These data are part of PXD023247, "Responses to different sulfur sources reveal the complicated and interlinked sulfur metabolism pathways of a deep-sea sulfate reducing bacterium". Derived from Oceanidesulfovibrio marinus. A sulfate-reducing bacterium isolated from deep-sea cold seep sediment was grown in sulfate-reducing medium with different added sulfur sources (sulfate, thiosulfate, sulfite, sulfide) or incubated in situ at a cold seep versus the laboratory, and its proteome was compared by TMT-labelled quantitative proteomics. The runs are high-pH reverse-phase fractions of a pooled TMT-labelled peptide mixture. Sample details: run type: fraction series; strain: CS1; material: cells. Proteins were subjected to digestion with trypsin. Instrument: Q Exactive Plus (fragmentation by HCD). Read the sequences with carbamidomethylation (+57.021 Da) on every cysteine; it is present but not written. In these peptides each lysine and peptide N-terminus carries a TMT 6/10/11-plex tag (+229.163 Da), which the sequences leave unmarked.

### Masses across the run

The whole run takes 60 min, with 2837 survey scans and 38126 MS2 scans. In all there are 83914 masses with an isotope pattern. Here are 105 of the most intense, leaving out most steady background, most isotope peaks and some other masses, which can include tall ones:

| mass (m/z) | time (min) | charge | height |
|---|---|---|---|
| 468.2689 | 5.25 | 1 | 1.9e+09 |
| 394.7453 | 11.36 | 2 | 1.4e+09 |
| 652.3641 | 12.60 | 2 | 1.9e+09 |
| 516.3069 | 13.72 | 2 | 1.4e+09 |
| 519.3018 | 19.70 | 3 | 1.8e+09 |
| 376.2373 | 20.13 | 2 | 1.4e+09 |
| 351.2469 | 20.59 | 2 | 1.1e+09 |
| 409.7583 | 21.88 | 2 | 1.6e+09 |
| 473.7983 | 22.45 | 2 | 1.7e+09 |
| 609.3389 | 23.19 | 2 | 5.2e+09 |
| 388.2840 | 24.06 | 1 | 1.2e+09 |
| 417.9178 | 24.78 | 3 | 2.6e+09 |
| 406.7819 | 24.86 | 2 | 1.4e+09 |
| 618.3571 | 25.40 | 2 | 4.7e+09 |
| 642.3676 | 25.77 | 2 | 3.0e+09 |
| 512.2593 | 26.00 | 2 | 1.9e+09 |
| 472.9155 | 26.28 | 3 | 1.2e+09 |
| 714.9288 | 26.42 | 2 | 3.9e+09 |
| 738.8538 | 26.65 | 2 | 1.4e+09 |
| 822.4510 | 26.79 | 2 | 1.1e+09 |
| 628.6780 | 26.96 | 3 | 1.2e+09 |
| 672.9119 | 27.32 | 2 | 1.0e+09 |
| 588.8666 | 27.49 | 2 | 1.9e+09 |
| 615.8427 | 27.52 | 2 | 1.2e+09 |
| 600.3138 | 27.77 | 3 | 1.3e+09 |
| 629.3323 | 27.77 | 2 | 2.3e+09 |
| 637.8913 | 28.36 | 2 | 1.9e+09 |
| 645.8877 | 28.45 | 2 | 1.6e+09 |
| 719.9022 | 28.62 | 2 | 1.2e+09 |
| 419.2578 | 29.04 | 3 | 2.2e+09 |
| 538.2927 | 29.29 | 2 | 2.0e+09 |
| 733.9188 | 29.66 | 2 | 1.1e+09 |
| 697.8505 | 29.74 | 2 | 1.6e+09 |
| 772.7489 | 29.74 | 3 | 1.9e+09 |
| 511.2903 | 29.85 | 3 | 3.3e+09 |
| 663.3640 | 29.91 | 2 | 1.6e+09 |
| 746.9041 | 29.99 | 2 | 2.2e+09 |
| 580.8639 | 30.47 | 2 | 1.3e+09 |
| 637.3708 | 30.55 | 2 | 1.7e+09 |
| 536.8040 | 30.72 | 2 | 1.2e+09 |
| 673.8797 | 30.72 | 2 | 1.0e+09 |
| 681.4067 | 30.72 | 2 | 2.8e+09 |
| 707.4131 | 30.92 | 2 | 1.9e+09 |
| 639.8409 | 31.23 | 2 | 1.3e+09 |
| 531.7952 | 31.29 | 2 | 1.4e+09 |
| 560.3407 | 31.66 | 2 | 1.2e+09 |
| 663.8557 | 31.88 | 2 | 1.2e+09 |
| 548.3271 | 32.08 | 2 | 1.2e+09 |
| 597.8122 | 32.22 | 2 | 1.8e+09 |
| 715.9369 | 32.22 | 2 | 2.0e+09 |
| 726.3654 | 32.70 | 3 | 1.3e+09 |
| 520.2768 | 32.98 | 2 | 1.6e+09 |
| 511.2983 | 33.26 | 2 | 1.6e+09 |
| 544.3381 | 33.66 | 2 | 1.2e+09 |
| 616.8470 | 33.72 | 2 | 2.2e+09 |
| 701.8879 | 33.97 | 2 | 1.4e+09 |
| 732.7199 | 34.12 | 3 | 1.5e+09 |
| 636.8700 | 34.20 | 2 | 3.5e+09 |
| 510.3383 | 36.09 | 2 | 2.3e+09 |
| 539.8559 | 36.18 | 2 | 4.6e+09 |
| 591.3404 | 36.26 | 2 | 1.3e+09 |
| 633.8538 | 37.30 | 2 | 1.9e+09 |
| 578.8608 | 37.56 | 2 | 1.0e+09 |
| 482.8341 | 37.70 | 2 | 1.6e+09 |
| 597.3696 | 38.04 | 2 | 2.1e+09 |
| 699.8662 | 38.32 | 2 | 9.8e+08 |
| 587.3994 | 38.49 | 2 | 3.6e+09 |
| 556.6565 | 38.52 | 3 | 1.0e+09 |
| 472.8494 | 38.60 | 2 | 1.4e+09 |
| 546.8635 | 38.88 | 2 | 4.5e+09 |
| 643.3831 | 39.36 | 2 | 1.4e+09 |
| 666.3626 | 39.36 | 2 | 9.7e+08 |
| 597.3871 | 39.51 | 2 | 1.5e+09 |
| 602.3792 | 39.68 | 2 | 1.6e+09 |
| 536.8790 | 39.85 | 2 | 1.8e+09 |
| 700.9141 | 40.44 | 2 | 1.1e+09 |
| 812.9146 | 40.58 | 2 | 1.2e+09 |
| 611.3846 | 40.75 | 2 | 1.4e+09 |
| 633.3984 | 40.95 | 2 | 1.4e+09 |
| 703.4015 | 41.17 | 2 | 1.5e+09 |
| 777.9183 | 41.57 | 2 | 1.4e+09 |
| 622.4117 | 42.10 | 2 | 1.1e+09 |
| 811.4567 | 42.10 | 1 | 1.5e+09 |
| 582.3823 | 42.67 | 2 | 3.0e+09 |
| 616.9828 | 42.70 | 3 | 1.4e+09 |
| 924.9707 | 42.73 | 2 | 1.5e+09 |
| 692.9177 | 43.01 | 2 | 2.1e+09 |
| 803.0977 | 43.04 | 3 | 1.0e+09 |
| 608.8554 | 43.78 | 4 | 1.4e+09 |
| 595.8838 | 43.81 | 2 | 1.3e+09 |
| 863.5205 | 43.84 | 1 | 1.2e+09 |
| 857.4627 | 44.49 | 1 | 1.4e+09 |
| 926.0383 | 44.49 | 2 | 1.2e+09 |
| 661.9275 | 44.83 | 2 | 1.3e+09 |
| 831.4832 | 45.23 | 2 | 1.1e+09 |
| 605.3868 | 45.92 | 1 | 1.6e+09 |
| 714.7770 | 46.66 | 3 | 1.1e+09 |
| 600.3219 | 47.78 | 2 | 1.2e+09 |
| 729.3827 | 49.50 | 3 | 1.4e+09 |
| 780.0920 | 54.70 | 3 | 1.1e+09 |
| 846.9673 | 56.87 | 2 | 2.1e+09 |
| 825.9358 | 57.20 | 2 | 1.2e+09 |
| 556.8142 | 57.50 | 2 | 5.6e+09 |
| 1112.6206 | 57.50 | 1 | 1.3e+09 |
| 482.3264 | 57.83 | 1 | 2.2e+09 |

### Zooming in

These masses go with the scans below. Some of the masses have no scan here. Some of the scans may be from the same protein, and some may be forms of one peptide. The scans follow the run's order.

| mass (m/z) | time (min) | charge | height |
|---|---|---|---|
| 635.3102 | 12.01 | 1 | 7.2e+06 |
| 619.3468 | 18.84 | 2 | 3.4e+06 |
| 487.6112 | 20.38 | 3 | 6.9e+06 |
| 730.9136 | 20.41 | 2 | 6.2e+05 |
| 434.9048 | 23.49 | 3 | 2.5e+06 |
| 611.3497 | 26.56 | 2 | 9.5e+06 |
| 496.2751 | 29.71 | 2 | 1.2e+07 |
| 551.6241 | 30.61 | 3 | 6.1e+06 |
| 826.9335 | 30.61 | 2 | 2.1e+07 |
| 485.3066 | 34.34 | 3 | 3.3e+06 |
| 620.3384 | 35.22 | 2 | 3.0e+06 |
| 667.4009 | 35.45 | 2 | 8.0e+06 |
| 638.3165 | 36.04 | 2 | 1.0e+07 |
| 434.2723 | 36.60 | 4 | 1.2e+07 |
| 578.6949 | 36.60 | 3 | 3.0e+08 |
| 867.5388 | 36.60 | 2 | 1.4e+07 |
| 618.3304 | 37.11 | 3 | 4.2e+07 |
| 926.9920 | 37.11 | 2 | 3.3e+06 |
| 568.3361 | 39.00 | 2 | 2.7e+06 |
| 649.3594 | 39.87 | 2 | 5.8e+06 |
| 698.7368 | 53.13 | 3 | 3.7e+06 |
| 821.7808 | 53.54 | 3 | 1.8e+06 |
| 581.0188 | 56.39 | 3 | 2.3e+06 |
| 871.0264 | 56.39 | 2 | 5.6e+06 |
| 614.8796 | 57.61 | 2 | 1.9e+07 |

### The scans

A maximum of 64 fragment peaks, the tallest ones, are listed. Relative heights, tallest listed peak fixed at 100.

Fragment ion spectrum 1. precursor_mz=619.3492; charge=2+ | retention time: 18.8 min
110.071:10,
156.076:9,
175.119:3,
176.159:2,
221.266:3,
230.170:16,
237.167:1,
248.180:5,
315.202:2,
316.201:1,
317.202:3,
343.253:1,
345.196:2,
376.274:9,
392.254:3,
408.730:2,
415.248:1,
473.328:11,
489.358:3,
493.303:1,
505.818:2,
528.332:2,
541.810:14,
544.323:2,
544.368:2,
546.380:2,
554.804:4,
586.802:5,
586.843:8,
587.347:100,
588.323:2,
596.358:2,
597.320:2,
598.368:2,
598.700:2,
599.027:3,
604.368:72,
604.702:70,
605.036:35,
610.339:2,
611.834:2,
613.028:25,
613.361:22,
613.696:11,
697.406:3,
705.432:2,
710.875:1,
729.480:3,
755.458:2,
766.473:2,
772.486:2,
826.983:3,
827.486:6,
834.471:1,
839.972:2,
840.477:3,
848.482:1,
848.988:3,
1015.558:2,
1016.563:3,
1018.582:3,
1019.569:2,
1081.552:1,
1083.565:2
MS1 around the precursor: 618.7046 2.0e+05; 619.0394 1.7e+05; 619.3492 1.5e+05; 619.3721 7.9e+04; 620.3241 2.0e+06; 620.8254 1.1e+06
Sequence: DM[+15.9949]AEGLK (high)
Source protein: Riboflavin biosynthesis protein RibD (ribD, A0ABX6NDG7)
Annotated peaks: 376.27: y(1), 489.36: y(2), 546.38: y(3), 345.20: b(1), 317.20: a(1), 587.35: precursor-CH4SO++, 610.34: precursor-H2O++, 230.17: intact tag

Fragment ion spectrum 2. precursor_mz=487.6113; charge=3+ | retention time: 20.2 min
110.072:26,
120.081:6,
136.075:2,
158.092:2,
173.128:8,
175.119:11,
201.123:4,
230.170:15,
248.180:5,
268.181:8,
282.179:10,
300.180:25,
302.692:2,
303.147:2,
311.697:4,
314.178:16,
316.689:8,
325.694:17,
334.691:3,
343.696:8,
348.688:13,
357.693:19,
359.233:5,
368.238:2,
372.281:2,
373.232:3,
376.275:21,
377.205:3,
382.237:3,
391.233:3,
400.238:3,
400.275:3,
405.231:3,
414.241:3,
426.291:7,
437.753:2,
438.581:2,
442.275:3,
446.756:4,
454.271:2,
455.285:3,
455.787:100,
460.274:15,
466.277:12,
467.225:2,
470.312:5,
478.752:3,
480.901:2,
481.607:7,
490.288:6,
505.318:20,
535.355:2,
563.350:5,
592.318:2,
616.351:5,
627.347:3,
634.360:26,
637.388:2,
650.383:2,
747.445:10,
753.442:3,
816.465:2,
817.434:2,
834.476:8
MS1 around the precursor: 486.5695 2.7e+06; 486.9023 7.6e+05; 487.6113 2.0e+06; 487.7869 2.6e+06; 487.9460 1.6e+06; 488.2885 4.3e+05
Sequence: M[+15.9949]LHSLEEK (very high)
Source protein: PAS domain S-box protein (E8L03_20440, A0ABX6NND6)
Annotated peaks: 376.28: y(1), 505.32: y(2), 634.36: y(3), 747.45: y(4), 834.48: y(5), 377.21: b(1), 490.29: b(2), 627.35: b(3), 314.18: b(3)++, 357.69: b(4)++, 478.75: b(6)++, 616.35: y(3)-H2O, 816.47: y(5)-H2O, 426.29: b(2)-CH4SO, 563.35: b(3)-CH4SO, 650.38: b(4)-CH4SO, 348.69: b(4)-H2O++, 405.23: b(5)-H2O++, 466.28: precursor-CH4SO+++, 481.61: precursor-H2O+++, 467.23: int(HSLE), 110.07: immonium H, 230.17: intact tag

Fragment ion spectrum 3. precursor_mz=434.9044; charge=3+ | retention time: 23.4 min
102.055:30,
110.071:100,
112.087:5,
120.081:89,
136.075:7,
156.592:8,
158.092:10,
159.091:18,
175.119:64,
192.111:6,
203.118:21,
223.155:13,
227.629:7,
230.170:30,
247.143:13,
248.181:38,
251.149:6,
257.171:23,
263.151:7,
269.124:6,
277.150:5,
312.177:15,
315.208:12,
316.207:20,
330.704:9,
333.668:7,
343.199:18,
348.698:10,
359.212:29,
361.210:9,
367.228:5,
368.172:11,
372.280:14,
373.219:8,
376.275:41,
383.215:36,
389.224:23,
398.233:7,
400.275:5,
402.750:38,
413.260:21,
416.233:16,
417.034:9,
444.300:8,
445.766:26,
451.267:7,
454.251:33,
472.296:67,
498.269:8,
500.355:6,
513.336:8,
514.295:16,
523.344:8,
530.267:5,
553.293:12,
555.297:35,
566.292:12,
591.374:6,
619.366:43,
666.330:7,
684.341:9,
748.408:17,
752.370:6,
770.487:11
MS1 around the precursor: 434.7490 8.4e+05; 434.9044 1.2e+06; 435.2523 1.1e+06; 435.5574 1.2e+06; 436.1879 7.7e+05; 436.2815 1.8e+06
Sequence: ELFETAAHR (very high)
Source protein: Uncharacterized protein (E8L03_15345, A0ABX6NI07)
Annotated peaks: 175.12: y(1), 312.18: y(2), 156.59: y(2)++, 383.22: y(3), 192.11: y(3)++, 454.25: y(4), 227.63: y(4)++, 555.30: y(5), 684.34: y(6), 359.21: b(1), 472.30: b(2), 619.37: b(3), 748.41: b(4), 158.09: y(1)-NH3, 666.33: y(6)-H2O, 333.67: y(6)-H2O++, 444.30: a(2), 591.37: a(3), 102.06: immonium E, 110.07: immonium H, 112.09: immonium R-NH3, 120.08: immonium F, 230.17: intact tag

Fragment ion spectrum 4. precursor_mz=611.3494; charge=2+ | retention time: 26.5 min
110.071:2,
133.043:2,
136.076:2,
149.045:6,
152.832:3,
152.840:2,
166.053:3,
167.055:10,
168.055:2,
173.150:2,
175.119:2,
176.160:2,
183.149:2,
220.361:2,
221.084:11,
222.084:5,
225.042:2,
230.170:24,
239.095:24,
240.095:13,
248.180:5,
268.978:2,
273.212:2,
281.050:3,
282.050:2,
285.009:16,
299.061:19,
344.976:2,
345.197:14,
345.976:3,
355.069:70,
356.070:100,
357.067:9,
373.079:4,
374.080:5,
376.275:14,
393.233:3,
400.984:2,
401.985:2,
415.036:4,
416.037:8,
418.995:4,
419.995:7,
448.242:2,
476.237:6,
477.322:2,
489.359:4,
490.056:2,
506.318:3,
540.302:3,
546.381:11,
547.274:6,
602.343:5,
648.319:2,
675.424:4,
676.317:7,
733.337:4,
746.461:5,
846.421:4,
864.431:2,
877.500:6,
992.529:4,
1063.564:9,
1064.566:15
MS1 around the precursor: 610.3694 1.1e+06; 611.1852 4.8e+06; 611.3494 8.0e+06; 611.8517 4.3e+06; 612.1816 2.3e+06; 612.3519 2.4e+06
Against scan 1, this peptide measures about 16.00 Da lighter. The peaks in common include scan 1's b(1), y(1), y(2) and y(3).
Sequence: DMAEGLK (very high)
Source protein: Riboflavin biosynthesis protein RibD (ribD, A0ABX6NDG7)
Annotated peaks: 376.28: y(1), 489.36: y(2), 546.38: y(3), 675.42: y(4), 746.46: y(5), 877.50: y(6), 345.20: b(1), 476.24: b(2), 547.27: b(3), 676.32: b(4), 733.34: b(5), 846.42: b(6), 448.24: a(2), 648.32: a(4), 602.34: precursor-H2O++, 230.17: intact tag

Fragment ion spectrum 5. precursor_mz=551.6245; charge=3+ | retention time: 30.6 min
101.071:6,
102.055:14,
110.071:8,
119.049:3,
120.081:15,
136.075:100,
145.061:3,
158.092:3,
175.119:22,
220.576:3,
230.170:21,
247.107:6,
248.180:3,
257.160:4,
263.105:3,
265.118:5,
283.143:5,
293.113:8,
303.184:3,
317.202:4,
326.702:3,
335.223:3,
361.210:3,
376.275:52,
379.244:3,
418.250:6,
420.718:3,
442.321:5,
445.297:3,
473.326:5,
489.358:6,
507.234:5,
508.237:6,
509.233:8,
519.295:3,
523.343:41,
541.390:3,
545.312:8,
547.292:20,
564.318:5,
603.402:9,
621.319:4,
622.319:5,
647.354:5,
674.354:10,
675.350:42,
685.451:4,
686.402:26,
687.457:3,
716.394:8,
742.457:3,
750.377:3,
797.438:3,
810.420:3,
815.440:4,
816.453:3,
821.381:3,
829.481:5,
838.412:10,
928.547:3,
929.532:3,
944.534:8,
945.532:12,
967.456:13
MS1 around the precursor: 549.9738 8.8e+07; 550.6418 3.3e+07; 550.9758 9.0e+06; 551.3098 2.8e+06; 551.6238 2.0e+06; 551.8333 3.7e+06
Sequence: STEQYEYFK (very high)
Source protein: ABC transporter domain-containing protein (DQK91_05370, A0A6P1ZLV0)
Annotated peaks: 376.28: y(1), 523.34: y(2), 686.40: y(3), 317.20: b(1), 418.25: b(2), 547.29: b(3), 675.35: b(4), 838.41: b(5), 967.46: b(6), 797.44: y(4)-H2O, 821.38: b(5)-NH3, 519.30: a(3), 647.35: a(4), 810.42: a(5), 265.12: int(YE-CO), 293.11: int(YE), 101.07: immonium Q, 102.06: immonium E, 120.08: immonium F, 136.08: immonium Y, 230.17: intact tag

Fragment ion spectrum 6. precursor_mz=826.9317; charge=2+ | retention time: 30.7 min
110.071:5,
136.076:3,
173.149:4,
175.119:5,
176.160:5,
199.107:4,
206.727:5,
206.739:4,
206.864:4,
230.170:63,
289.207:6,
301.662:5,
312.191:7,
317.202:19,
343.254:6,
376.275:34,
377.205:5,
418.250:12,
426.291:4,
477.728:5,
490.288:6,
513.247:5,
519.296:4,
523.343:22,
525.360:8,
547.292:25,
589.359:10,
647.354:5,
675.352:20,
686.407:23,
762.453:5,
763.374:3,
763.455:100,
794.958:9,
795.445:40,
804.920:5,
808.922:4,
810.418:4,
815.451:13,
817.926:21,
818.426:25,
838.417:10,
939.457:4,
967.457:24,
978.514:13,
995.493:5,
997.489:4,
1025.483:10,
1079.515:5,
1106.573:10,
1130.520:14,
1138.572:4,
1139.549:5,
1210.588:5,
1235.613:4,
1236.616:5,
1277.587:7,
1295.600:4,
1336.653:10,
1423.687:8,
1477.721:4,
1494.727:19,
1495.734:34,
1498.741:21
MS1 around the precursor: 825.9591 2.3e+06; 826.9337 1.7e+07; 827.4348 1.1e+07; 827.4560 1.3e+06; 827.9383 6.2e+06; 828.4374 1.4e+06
Same neutral mass as scan 5, in a different charge state and at about the same time. Shared peaks include that scan's b(2), b(3), b(4), b(5), b(6), y(1), y(2) and y(3).
Sequence: STEQYEYFK (very high)
Source protein: ABC transporter domain-containing protein (DQK91_05370, A0A6P1ZLV0)
Annotated peaks: 376.28: y(1), 523.34: y(2), 686.41: y(3), 815.45: y(4), 978.51: y(5), 1106.57: y(6), 1235.61: y(7), 1336.65: y(8), 317.20: b(1), 418.25: b(2), 547.29: b(3), 675.35: b(4), 838.42: b(5), 967.46: b(6), 1130.52: b(7), 1277.59: b(8), 289.21: a(1), 519.30: a(3), 647.35: a(4), 810.42: a(5), 939.46: a(6), 817.93: precursor-H2O++, 818.43: precursor-NH3++, 136.08: immonium Y, 230.17: intact tag, 1236.62: y(7) isotope

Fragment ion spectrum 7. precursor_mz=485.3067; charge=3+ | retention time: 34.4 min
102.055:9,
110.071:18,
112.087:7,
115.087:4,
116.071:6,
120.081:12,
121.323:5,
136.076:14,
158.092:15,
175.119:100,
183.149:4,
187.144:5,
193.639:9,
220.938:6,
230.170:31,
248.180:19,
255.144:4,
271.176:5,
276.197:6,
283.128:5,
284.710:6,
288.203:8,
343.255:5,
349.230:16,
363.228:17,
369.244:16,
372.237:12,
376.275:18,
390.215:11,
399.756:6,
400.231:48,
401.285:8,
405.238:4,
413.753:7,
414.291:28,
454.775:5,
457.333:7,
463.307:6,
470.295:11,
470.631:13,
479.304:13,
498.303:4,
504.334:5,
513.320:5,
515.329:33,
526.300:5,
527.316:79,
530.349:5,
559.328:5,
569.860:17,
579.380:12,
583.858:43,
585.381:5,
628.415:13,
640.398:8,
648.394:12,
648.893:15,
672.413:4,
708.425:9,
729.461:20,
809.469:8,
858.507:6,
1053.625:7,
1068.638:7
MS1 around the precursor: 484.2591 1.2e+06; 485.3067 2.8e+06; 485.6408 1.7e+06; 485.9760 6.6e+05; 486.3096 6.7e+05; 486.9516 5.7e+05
Sequence: RPLETINLIR (very high)
Source protein: YcaO domain-containing protein (E8L03_18215, A0ABX6NKT8)
Annotated peaks: 175.12: y(1), 288.20: y(2), 401.29: y(3), 515.33: y(4), 628.42: y(5), 729.46: y(6), 858.51: y(7), 1068.64: y(9), 193.64: b(1)++, 363.23: b(4)++, 413.75: b(5)++, 470.30: b(6)++, 1053.63: b(7), 527.32: b(7)++, 583.86: b(8)++, 640.40: b(9)++, 158.09: y(1)-NH3, 271.18: y(2)-NH3, 498.30: y(4)-NH3, 579.38: b(3)-NH3, 708.43: b(4)-NH3, 809.47: b(5)-NH3, 405.24: b(5)-NH3++, 479.30: precursor-H2O+++, 102.06: immonium E, 112.09: immonium R-NH3, 230.17: intact tag

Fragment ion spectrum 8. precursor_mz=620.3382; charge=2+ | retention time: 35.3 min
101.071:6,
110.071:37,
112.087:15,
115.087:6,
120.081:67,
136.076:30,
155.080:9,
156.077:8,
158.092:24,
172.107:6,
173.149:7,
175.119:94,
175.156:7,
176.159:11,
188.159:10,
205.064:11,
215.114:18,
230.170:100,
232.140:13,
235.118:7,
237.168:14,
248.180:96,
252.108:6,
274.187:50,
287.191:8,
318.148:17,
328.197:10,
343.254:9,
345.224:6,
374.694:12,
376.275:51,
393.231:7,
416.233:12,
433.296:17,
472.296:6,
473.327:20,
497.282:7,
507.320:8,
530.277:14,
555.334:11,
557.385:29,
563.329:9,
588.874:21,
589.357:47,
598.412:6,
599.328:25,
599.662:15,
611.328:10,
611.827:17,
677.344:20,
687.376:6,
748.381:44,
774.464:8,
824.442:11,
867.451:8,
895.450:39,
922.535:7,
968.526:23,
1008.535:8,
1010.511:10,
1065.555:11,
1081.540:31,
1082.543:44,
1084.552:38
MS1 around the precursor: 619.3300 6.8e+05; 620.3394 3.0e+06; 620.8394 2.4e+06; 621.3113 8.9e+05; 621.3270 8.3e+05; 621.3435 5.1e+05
Sequence: GENFAFIGR (very high)
Source protein: ABC transporter domain-containing protein (DQK91_05370, A0A6P1ZLV0)
Annotated peaks: 175.12: y(1), 232.14: y(2), 345.22: y(3), 563.33: y(5), 824.44: y(7), 287.19: b(1), 416.23: b(2), 530.28: b(3), 677.34: b(4), 748.38: b(5), 895.45: b(6), 1008.54: b(7), 1065.56: b(8), 158.09: y(1)-NH3, 215.11: y(2)-NH3, 328.20: y(3)-NH3, 867.45: a(6), 611.33: precursor-H2O++, 611.83: precursor-NH3++, 112.09: immonium R-NH3, 120.08: immonium F, 230.17: intact tag

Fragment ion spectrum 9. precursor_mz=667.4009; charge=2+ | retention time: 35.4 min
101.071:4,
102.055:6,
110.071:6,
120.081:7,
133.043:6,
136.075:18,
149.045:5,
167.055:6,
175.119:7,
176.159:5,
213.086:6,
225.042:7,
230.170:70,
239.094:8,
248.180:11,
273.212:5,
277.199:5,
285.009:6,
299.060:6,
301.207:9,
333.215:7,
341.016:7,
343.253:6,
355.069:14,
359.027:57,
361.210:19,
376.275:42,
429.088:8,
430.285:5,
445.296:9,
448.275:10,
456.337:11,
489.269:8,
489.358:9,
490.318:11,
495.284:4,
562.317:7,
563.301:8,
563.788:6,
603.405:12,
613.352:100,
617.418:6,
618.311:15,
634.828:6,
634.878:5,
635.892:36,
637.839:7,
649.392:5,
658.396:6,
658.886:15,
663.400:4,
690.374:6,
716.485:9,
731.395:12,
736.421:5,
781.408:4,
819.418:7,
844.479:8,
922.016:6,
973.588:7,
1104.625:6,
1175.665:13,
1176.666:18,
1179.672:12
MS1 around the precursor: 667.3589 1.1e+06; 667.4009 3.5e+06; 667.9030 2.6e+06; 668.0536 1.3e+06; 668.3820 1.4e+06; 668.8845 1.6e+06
Sequence: MQEILNK (very high)
Source protein: 3-isopropylmalate dehydratase small subunit (leuD, A0A6P1ZJS0)
Annotated peaks: 376.28: y(1), 490.32: y(2), 603.41: y(3), 716.49: y(4), 973.59: y(6), 361.21: b(1), 489.27: b(2), 618.31: b(3), 731.40: b(4), 844.48: b(5), 333.22: a(1), 658.40: precursor-H2O++, 658.89: precursor-NH3++, 101.07: immonium Q, 102.06: immonium E, 230.17: intact tag

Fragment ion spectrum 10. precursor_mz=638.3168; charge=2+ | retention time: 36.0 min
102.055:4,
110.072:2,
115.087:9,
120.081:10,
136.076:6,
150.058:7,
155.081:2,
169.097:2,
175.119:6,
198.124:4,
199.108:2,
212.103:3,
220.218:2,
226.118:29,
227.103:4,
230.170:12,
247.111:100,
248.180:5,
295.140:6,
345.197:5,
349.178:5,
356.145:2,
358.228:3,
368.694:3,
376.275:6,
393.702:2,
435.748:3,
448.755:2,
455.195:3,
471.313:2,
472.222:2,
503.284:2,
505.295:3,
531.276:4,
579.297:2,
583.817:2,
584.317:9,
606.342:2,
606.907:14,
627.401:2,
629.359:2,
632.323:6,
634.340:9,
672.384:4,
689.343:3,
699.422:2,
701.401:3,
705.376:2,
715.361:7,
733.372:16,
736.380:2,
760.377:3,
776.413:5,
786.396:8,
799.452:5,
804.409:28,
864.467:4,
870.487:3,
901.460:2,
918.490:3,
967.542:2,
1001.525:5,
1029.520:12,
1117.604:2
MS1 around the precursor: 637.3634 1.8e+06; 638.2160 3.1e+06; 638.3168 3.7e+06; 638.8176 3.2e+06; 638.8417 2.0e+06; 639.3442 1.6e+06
Sequence: DWTTAPQPM (very high)
Source protein: ABC transporter domain-containing protein (DQK91_05370, A0A6P1ZLV0)
Annotated peaks: 150.06: y(1), 247.11: y(2), 472.22: y(4), 345.20: b(1), 531.28: b(2), 632.32: b(3), 733.37: b(4), 804.41: b(5), 901.46: b(6), 1029.52: b(7), 455.20: y(4)-NH3, 715.36: b(4)-H2O, 786.40: b(5)-H2O, 503.28: a(2), 705.38: a(4), 776.41: a(5), 1001.53: a(7), 169.10: int(AP), 198.12: int(PQ-CO), 226.12: int(PQ), 230.17: intact tag

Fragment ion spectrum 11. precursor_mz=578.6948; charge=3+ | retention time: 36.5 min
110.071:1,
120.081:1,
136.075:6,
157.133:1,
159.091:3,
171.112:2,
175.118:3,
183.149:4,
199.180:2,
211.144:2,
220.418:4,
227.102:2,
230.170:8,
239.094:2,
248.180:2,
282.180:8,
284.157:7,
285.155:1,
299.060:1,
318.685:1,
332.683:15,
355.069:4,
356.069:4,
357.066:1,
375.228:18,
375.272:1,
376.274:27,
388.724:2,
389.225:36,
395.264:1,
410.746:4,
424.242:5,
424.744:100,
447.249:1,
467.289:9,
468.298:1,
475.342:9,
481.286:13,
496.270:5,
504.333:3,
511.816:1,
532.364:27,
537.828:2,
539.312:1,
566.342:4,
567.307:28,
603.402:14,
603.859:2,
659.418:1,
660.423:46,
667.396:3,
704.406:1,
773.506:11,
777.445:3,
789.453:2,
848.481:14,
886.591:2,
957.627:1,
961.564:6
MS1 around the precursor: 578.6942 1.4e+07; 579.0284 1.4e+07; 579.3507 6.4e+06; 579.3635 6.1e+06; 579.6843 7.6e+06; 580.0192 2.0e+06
Sequence: EHAPIAIIGAGVK (very high)
Source protein: 3-isopropylmalate dehydratase small subunit (leuD, A0A6P1ZJS0)
Annotated peaks: 376.27: y(1), 475.34: y(2), 532.36: y(3), 603.40: y(4), 660.42: y(5), 773.51: y(6), 886.59: y(7), 957.63: y(8), 496.27: b(2), 567.31: b(3), 284.16: b(3)++, 332.68: b(4)++, 777.45: b(5), 389.23: b(5)++, 848.48: b(6), 424.74: b(6)++, 961.56: b(7), 481.29: b(7)++, 537.83: b(8)++, 566.34: b(9)++, 539.31: a(3), 171.11: int(IG), 183.15: int(PI-CO), 211.14: int(PI), 282.18: int(API), 285.16: int(GAGV), 395.26: int(PIAI), 110.07: immonium H, 230.17: intact tag

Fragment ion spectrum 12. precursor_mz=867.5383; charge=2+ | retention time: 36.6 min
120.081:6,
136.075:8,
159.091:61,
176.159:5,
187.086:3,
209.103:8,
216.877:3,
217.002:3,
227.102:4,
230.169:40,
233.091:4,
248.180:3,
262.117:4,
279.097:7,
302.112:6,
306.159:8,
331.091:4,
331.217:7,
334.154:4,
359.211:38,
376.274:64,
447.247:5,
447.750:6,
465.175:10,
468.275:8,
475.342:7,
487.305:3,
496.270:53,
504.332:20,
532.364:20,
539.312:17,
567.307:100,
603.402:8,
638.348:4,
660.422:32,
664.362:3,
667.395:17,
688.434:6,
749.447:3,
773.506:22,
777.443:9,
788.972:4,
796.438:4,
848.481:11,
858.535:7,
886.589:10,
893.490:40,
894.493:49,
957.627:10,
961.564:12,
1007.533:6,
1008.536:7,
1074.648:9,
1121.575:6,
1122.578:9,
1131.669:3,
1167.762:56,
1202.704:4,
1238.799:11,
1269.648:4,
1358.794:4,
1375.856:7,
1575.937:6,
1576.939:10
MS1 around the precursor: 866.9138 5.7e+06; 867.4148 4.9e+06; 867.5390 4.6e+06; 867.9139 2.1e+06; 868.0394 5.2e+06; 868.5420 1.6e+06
Same neutral mass as scan 11, at another charge and at about the same time. Shared peaks include scan 11's y(1), y(2), y(3), y(4), y(5), y(6), y(7) and y(8).
Sequence: EHAPIAIIGAGVK (very high)
Source protein: 3-isopropylmalate dehydratase small subunit (leuD, A0A6P1ZJS0)
Annotated peaks: 376.27: y(1), 475.34: y(2), 532.36: y(3), 603.40: y(4), 660.42: y(5), 773.51: y(6), 886.59: y(7), 957.63: y(8), 1167.76: y(10), 1238.80: y(11), 1375.86: y(12), 688.43: y(12)++, 359.21: b(1), 496.27: b(2), 567.31: b(3), 664.36: b(4), 777.44: b(5), 848.48: b(6), 961.56: b(7), 1074.65: b(8), 1131.67: b(9), 1202.70: b(10), 1358.79: b(12), 331.22: a(1), 468.28: a(2), 539.31: a(3), 749.45: a(5), 858.54: precursor-H2O++, 209.10: int(HA), 230.17: intact tag

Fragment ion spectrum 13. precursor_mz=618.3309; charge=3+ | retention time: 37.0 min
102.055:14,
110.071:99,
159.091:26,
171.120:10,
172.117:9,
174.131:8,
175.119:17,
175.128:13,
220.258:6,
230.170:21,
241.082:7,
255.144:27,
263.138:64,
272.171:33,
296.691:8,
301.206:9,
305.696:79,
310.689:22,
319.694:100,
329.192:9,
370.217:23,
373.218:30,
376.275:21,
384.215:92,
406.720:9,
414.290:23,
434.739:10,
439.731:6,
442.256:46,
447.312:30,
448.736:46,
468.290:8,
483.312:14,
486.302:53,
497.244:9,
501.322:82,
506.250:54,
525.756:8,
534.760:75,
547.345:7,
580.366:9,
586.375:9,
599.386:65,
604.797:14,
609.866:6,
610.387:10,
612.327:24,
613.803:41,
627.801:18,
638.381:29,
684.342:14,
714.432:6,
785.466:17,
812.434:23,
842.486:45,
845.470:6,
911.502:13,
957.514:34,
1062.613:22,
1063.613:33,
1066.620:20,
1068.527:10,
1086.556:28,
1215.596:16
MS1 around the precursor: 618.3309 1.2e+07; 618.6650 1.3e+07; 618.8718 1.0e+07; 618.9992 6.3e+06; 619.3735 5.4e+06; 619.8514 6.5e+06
Sequence: ALSHEEDGWLLTPR (very high)
Source protein: ABC transporter domain-containing protein (DQK91_05370, A0A6P1ZLV0)
Annotated peaks: 175.12: y(1), 272.17: y(2), 373.22: y(3), 486.30: y(4), 599.39: y(5), 785.47: y(6), 842.49: y(7), 957.51: y(8), 1086.56: y(9), 1215.60: y(10), 301.21: b(1), 414.29: b(2), 501.32: b(3), 638.38: b(4), 319.69: b(4)++, 384.22: b(5)++, 448.74: b(6)++, 506.25: b(7)++, 534.76: b(8)++, 627.80: b(9)++, 684.34: b(10)++, 255.14: y(2)-NH3, 468.29: y(4)-H2O, 483.31: b(3)-H2O, 310.69: b(4)-H2O++, 439.73: b(6)-H2O++, 497.24: b(7)-H2O++, 525.76: b(8)-H2O++, 610.39: a(4), 612.33: precursor-H2O+++, 102.06: immonium E, 110.07: immonium H, 159.09: immonium W, 230.17: intact tag

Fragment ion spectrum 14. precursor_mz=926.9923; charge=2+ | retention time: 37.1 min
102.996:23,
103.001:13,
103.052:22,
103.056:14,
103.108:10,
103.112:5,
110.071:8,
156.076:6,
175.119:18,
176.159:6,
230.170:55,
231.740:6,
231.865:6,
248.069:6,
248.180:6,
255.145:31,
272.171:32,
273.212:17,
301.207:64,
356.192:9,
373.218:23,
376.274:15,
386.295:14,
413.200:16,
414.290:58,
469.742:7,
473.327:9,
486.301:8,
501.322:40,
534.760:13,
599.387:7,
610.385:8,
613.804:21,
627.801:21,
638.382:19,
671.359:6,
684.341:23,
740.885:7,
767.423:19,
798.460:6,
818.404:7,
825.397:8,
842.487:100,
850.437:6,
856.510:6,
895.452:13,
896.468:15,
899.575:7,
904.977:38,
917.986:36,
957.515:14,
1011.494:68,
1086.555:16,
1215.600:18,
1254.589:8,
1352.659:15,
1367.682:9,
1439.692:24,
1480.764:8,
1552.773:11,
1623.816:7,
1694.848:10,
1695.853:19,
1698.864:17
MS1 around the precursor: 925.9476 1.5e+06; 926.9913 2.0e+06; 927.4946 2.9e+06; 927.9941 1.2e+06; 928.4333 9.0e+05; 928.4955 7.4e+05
The same neutral mass as scan 13, in a different charge state and at about the same time. The peaks in common include that scan's y(2), y(3), y(4), y(5), y(7), y(8), y(9) and y(10).
Sequence: ALSHEEDGWLLTPR (very high)
Source protein: ABC transporter domain-containing protein (DQK91_05370, A0A6P1ZLV0)
Annotated peaks: 175.12: y(1), 272.17: y(2), 373.22: y(3), 486.30: y(4), 599.39: y(5), 842.49: y(7), 957.52: y(8), 1086.56: y(9), 1215.60: y(10), 1352.66: y(11), 1439.69: y(12), 1552.77: y(13), 301.21: b(1), 414.29: b(2), 501.32: b(3), 638.38: b(4), 767.42: b(5), 896.47: b(6), 1011.49: b(7), 534.76: b(8)++, 1254.59: b(9), 627.80: b(9)++, 1367.68: b(10), 684.34: b(10)++, 1480.76: b(11), 740.89: b(11)++, 255.15: y(2)-NH3, 356.19: y(3)-NH3, 273.21: a(1), 386.30: a(2), 473.33: a(3), 610.39: a(4), 917.99: precursor-H2O++, 110.07: immonium H, 230.17: intact tag

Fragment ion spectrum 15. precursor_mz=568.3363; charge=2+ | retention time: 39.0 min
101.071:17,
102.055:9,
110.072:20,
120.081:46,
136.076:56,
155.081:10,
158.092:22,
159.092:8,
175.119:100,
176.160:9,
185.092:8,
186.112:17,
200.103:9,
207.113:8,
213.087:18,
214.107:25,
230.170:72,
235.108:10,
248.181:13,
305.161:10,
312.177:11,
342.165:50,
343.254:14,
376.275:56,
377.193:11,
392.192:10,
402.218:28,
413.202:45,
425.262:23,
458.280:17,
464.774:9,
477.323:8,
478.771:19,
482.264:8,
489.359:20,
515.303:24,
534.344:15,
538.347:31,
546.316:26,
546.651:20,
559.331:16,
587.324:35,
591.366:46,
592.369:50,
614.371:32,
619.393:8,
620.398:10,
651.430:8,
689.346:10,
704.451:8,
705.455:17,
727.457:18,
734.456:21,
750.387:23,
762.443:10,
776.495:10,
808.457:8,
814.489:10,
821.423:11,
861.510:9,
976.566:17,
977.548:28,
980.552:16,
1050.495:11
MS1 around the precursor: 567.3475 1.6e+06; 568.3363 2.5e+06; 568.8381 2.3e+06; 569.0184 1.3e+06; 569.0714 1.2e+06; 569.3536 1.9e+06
Sequence: GDIVISFR (high)
Source protein: ABC transporter domain-containing protein (DQK91_05370, A0A6P1ZLV0)
Annotated peaks: 175.12: y(1), 734.46: y(6), 402.22: b(2), 515.30: b(3), 614.37: b(4), 727.46: b(5), 814.49: b(6), 158.09: y(1)-NH3, 305.16: y(2)-NH3, 392.19: y(3)-NH3, 559.33: precursor-H2O++, 120.08: immonium F, 230.17: intact tag
Apparently also in the isolation window: LDEYANDIIIHR (3+), giving 312.18: y(2), 425.26: y(3), 458.28: b(2), 538.35: y(4), 587.32: b(3), 651.43: y(5), 750.39: b(4), 821.42: b(5), 1050.50: b(7)

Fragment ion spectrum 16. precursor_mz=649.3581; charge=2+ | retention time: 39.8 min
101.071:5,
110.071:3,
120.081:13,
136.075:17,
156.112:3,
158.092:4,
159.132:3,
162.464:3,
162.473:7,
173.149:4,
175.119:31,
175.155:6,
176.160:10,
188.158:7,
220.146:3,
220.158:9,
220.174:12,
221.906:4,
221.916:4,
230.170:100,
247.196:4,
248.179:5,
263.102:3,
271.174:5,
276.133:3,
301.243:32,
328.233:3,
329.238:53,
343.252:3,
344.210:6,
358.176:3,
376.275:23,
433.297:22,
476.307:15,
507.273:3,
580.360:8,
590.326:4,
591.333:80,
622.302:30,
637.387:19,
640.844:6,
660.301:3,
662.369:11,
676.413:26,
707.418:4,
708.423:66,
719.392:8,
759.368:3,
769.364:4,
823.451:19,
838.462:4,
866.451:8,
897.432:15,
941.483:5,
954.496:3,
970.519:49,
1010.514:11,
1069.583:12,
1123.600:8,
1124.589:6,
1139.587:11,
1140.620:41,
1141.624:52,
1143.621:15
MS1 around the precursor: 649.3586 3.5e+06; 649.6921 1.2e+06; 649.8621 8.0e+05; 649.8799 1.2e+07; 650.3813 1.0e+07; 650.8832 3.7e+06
Sequence: NYDFQLLR (very high)
Source protein: YcaO domain-containing protein (E8L03_18215, A0ABX6NKT8)
Annotated peaks: 175.12: y(1), 676.41: y(5), 954.50: y(7), 344.21: b(1), 507.27: b(2), 622.30: b(3), 769.36: b(4), 897.43: b(5), 1010.51: b(6), 1123.60: b(7), 158.09: y(1)-NH3, 271.17: y(2)-NH3, 640.84: precursor-NH3++, 101.07: immonium Q, 120.08: immonium F, 136.08: immonium Y, 230.17: intact tag
Apparently also in the isolation window: VFDAGFGK (2+), giving 376.28: y(1), 433.30: y(2), 476.31: b(2), 591.33: b(3), 637.39: y(4), 662.37: b(4), 708.42: y(5), 719.39: b(5), 823.45: y(6), 970.52: y(7)

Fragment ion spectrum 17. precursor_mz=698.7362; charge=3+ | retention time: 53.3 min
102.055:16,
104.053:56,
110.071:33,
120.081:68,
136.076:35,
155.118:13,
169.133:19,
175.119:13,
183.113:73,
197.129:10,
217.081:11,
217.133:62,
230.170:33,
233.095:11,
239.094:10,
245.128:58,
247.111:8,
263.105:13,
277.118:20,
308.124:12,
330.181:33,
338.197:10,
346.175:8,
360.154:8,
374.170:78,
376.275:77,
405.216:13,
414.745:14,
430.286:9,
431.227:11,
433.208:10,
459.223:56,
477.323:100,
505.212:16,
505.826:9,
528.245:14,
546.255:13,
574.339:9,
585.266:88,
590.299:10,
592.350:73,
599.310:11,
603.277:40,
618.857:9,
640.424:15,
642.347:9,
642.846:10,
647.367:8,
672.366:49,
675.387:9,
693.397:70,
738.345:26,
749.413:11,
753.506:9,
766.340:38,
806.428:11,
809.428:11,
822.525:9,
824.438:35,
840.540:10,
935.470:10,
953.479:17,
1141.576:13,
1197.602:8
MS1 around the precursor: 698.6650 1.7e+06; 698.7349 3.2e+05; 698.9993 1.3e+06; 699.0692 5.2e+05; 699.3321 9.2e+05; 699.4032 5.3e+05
Sequence: ISPLLSLGAGFHPELTGR (high)
Source protein: ABC transporter domain-containing protein (DQK91_05370, A0A6P1ZLV0)
Annotated peaks: 175.12: y(1), 672.37: y(6), 809.43: y(7), 405.22: y(7)++, 1141.58: y(11), 430.29: b(2), 640.42: b(4), 753.51: b(5), 840.54: b(6), 822.53: b(6)-H2O, 102.06: immonium E, 110.07: immonium H, 120.08: immonium F, 230.17: intact tag

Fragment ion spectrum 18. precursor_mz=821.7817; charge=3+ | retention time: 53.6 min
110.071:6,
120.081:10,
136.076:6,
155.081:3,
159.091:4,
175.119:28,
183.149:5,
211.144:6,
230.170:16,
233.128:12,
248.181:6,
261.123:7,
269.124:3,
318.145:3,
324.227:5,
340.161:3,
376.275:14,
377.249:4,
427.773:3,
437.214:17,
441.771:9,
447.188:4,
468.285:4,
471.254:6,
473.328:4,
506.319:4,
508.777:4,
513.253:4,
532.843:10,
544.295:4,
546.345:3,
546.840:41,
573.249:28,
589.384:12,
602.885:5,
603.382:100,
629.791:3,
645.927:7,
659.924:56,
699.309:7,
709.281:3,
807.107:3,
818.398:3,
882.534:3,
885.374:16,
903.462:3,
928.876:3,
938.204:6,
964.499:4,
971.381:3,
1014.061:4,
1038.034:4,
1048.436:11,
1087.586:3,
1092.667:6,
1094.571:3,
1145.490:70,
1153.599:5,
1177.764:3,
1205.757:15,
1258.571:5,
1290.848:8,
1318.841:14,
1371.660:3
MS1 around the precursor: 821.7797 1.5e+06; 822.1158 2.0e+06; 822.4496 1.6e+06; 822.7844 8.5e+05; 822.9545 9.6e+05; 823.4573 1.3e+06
Sequence: GRPQITPLLIPYGEFDFDR (very high)
Source protein: Peptidase C39 domain-containing protein (E8L03_20165, A0ABX6NK89)
Annotated peaks: 175.12: y(1), 437.21: y(3), 699.31: y(5), 885.37: y(7), 1048.44: y(8), 1145.49: y(9), 573.25: y(9)++, 1258.57: y(10), 629.79: y(10)++, 1371.66: y(11), 882.53: b(6), 441.77: b(6)++, 1092.67: b(8), 546.84: b(8)++, 1205.76: b(9), 603.38: b(9)++, 1318.84: b(10), 659.92: b(10)++, 1014.06: b(16)++, 1087.59: b(17)++, 1177.76: a(9), 1290.85: a(10), 183.15: int(PL-CO), 211.14: int(PL), 233.13: int(PY-CO), 261.12: int(PY), 318.15: int(PYG), 324.23: int(PLL), 447.19: int(PYGE), 709.28: int(PYGEFD), 120.08: immonium F, 136.08: immonium Y, 230.17: intact tag

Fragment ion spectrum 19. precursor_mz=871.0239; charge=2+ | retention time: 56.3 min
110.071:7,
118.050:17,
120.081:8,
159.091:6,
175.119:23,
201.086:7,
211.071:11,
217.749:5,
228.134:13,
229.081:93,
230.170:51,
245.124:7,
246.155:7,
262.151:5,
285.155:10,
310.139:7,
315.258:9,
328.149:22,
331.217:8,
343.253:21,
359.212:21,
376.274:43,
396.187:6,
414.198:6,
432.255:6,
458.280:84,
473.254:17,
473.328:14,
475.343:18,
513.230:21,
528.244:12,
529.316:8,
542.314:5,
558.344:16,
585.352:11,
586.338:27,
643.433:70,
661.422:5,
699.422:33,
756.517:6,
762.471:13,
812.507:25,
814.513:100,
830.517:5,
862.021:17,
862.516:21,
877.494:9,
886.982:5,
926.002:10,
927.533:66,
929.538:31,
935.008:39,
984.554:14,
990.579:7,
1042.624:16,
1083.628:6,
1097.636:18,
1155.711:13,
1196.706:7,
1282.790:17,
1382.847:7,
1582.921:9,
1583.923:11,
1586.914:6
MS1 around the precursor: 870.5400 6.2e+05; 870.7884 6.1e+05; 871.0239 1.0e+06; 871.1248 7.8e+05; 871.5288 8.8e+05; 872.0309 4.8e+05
Sequence: ENILLN[+0.9840]GVLLGLSR (very high)
Source protein: ABC transporter domain-containing protein (DQK91_05370, A0A6P1ZLV0)
Annotated peaks: 175.12: y(1), 262.15: y(2), 432.26: y(4), 814.51: y(8), 929.54: y(9), 1042.62: y(10), 1155.71: y(11), 359.21: b(1), 473.25: b(2), 586.34: b(3), 699.42: b(4), 812.51: b(5), 927.53: b(6), 984.55: b(7), 1083.63: b(8), 1196.71: b(9), 245.12: y(2)-NH3, 331.22: a(1), 558.34: a(3), 862.02: precursor-H2O++, 862.52: precursor-NH3++, 230.17: intact tag

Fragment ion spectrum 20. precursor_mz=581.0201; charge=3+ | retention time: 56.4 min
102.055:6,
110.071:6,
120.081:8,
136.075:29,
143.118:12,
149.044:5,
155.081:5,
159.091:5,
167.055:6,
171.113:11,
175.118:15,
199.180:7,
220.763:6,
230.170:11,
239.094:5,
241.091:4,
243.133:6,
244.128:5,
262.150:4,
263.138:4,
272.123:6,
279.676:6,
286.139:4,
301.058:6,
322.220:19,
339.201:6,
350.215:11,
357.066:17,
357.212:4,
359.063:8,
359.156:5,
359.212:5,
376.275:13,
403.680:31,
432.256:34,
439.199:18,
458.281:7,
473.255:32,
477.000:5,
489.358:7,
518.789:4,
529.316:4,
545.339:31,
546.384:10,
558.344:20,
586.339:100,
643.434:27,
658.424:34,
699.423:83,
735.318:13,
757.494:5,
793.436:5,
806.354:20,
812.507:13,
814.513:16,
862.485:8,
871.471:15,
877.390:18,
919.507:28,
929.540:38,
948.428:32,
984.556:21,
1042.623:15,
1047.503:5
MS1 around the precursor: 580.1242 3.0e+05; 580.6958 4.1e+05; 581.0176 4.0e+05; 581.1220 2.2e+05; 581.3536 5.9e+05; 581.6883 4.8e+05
Same neutral mass as scan 19, in a different charge state and at about the same time. Shared peaks include scan 19's b(5), b(7), y(1), y(2), y(4), y(8), y(9) and y(10).
Sequence: ENILLN[+0.9840]GVLLGLSR (very high)
Source protein: ABC transporter domain-containing protein (DQK91_05370, A0A6P1ZLV0)
Annotated peaks: 175.12: y(1), 262.15: y(2), 432.26: y(4), 545.34: y(5), 658.42: y(6), 757.49: y(7), 814.51: y(8), 929.54: y(9), 1042.62: y(10), 359.21: b(1), 473.26: b(2), 586.34: b(3), 699.42: b(4), 812.51: b(5), 984.56: b(7), 558.34: a(3), 143.12: int(LG-CO), 171.11: int(LG), 272.12: int(N[+0.9840]GV), 286.14: int(LN[+0.9840]G), 102.06: immonium E, 230.17: intact tag

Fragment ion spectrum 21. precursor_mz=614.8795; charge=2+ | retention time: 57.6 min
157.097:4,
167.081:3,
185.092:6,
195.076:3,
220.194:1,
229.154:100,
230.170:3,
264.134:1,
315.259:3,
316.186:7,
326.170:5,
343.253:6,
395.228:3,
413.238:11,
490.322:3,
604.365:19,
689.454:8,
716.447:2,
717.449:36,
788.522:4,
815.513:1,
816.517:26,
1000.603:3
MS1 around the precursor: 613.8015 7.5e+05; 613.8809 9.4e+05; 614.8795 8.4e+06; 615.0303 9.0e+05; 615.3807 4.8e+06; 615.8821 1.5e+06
Sequence: IFNLVPSPL (very high)
Source protein: Uncharacterized protein (E8L03_15345, A0ABX6NI07)
Annotated peaks: 229.15: y(2), 316.19: y(3), 413.24: y(4), 343.25: b(1), 490.32: b(2), 604.37: b(3), 717.45: b(4), 816.52: b(5), 1000.60: b(7), 395.23: y(4)-H2O, 315.26: a(1), 689.45: a(4), 788.52: a(5), 157.10: int(PS-CO), 167.08: int(PS-H2O), 185.09: int(PS), 230.17: intact tag

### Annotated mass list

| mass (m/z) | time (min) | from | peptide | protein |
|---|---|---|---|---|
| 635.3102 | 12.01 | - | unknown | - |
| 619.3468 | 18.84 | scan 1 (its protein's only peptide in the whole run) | DM[+15.9949]AEGLK | ribD (rests on one peptide) |
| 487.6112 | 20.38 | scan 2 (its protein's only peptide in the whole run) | M[+15.9949]LHSLEEK | PAS domain S-box protein (A0ABX6NND6) (rests on one peptide) |
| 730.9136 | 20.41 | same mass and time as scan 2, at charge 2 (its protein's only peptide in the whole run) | M[+15.9949]LHSLEEK | PAS domain S-box protein (A0ABX6NND6) (rests on one peptide) |
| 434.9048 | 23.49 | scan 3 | ELFETAAHR | Uncharacterized protein (A0ABX6NI07) |
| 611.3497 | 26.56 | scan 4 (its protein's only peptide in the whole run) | DMAEGLK | ribD (rests on one peptide) |
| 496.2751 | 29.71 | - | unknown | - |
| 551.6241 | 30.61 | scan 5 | STEQYEYFK | ABC transporter domain-containing protein (A0A6P1ZLV0) |
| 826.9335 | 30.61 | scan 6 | STEQYEYFK | ABC transporter domain-containing protein (A0A6P1ZLV0) |
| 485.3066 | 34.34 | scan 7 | RPLETINLIR | YcaO domain-containing protein (A0ABX6NKT8) |
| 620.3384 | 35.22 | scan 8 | GENFAFIGR | ABC transporter domain-containing protein (A0A6P1ZLV0) |
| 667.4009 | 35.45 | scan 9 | MQEILNK | leuD |
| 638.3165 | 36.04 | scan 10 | DWTTAPQPM | ABC transporter domain-containing protein (A0A6P1ZLV0) |
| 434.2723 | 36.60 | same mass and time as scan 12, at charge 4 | EHAPIAIIGAGVK | leuD |
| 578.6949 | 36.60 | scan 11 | EHAPIAIIGAGVK | leuD |
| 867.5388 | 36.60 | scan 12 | EHAPIAIIGAGVK | leuD |
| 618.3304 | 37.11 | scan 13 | ALSHEEDGWLLTPR | ABC transporter domain-containing protein (A0A6P1ZLV0) |
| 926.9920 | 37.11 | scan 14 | ALSHEEDGWLLTPR | ABC transporter domain-containing protein (A0A6P1ZLV0) |
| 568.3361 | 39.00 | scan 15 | GDIVISFR | ABC transporter domain-containing protein (A0A6P1ZLV0) |
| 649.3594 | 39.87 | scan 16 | NYDFQLLR | YcaO domain-containing protein (A0ABX6NKT8) |
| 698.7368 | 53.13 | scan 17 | ISPLLSLGAGFHPELTGR | ABC transporter domain-containing protein (A0A6P1ZLV0) |
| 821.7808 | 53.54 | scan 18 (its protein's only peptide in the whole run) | GRPQITPLLIPYGEFDFDR | Peptidase C39 domain-containing protein (A0ABX6NK89) (rests on one peptide) |
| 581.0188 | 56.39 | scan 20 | ENILLN[+0.9840]GVLLGLSR | ABC transporter domain-containing protein (A0A6P1ZLV0) |
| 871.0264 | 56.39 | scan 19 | ENILLN[+0.9840]GVLLGLSR | ABC transporter domain-containing protein (A0A6P1ZLV0) |
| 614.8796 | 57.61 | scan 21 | IFNLVPSPL | Uncharacterized protein (A0ABX6NI07) |

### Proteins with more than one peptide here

- Scans 3 and 21: 2 peptides of Uncharacterized protein (E8L03_15345, A0ABX6NI07). These scans cover residues 128-136 and 161-169 of its 215 residues.
- Scans 5, 6, 8, 10, 13, 14, 15, 17, 19 and 20: 7 peptides of ABC transporter domain-containing protein (DQK91_05370, A0A6P1ZLV0). These scans cover residues 2-9, 56-64, 93-124, 306-328 and 522-530 of its 770 residues.
- Scans 7 and 16: 2 peptides of YcaO domain-containing protein (E8L03_18215, A0ABX6NKT8). These scans cover residues 12-21 and 416-423 of its 637 residues.
- Scans 9, 11 and 12: 2 peptides of 3-isopropylmalate dehydratase small subunit (leuD, A0A6P1ZJS0). These scans cover residues 70-82 and 147-153 of its 169 residues.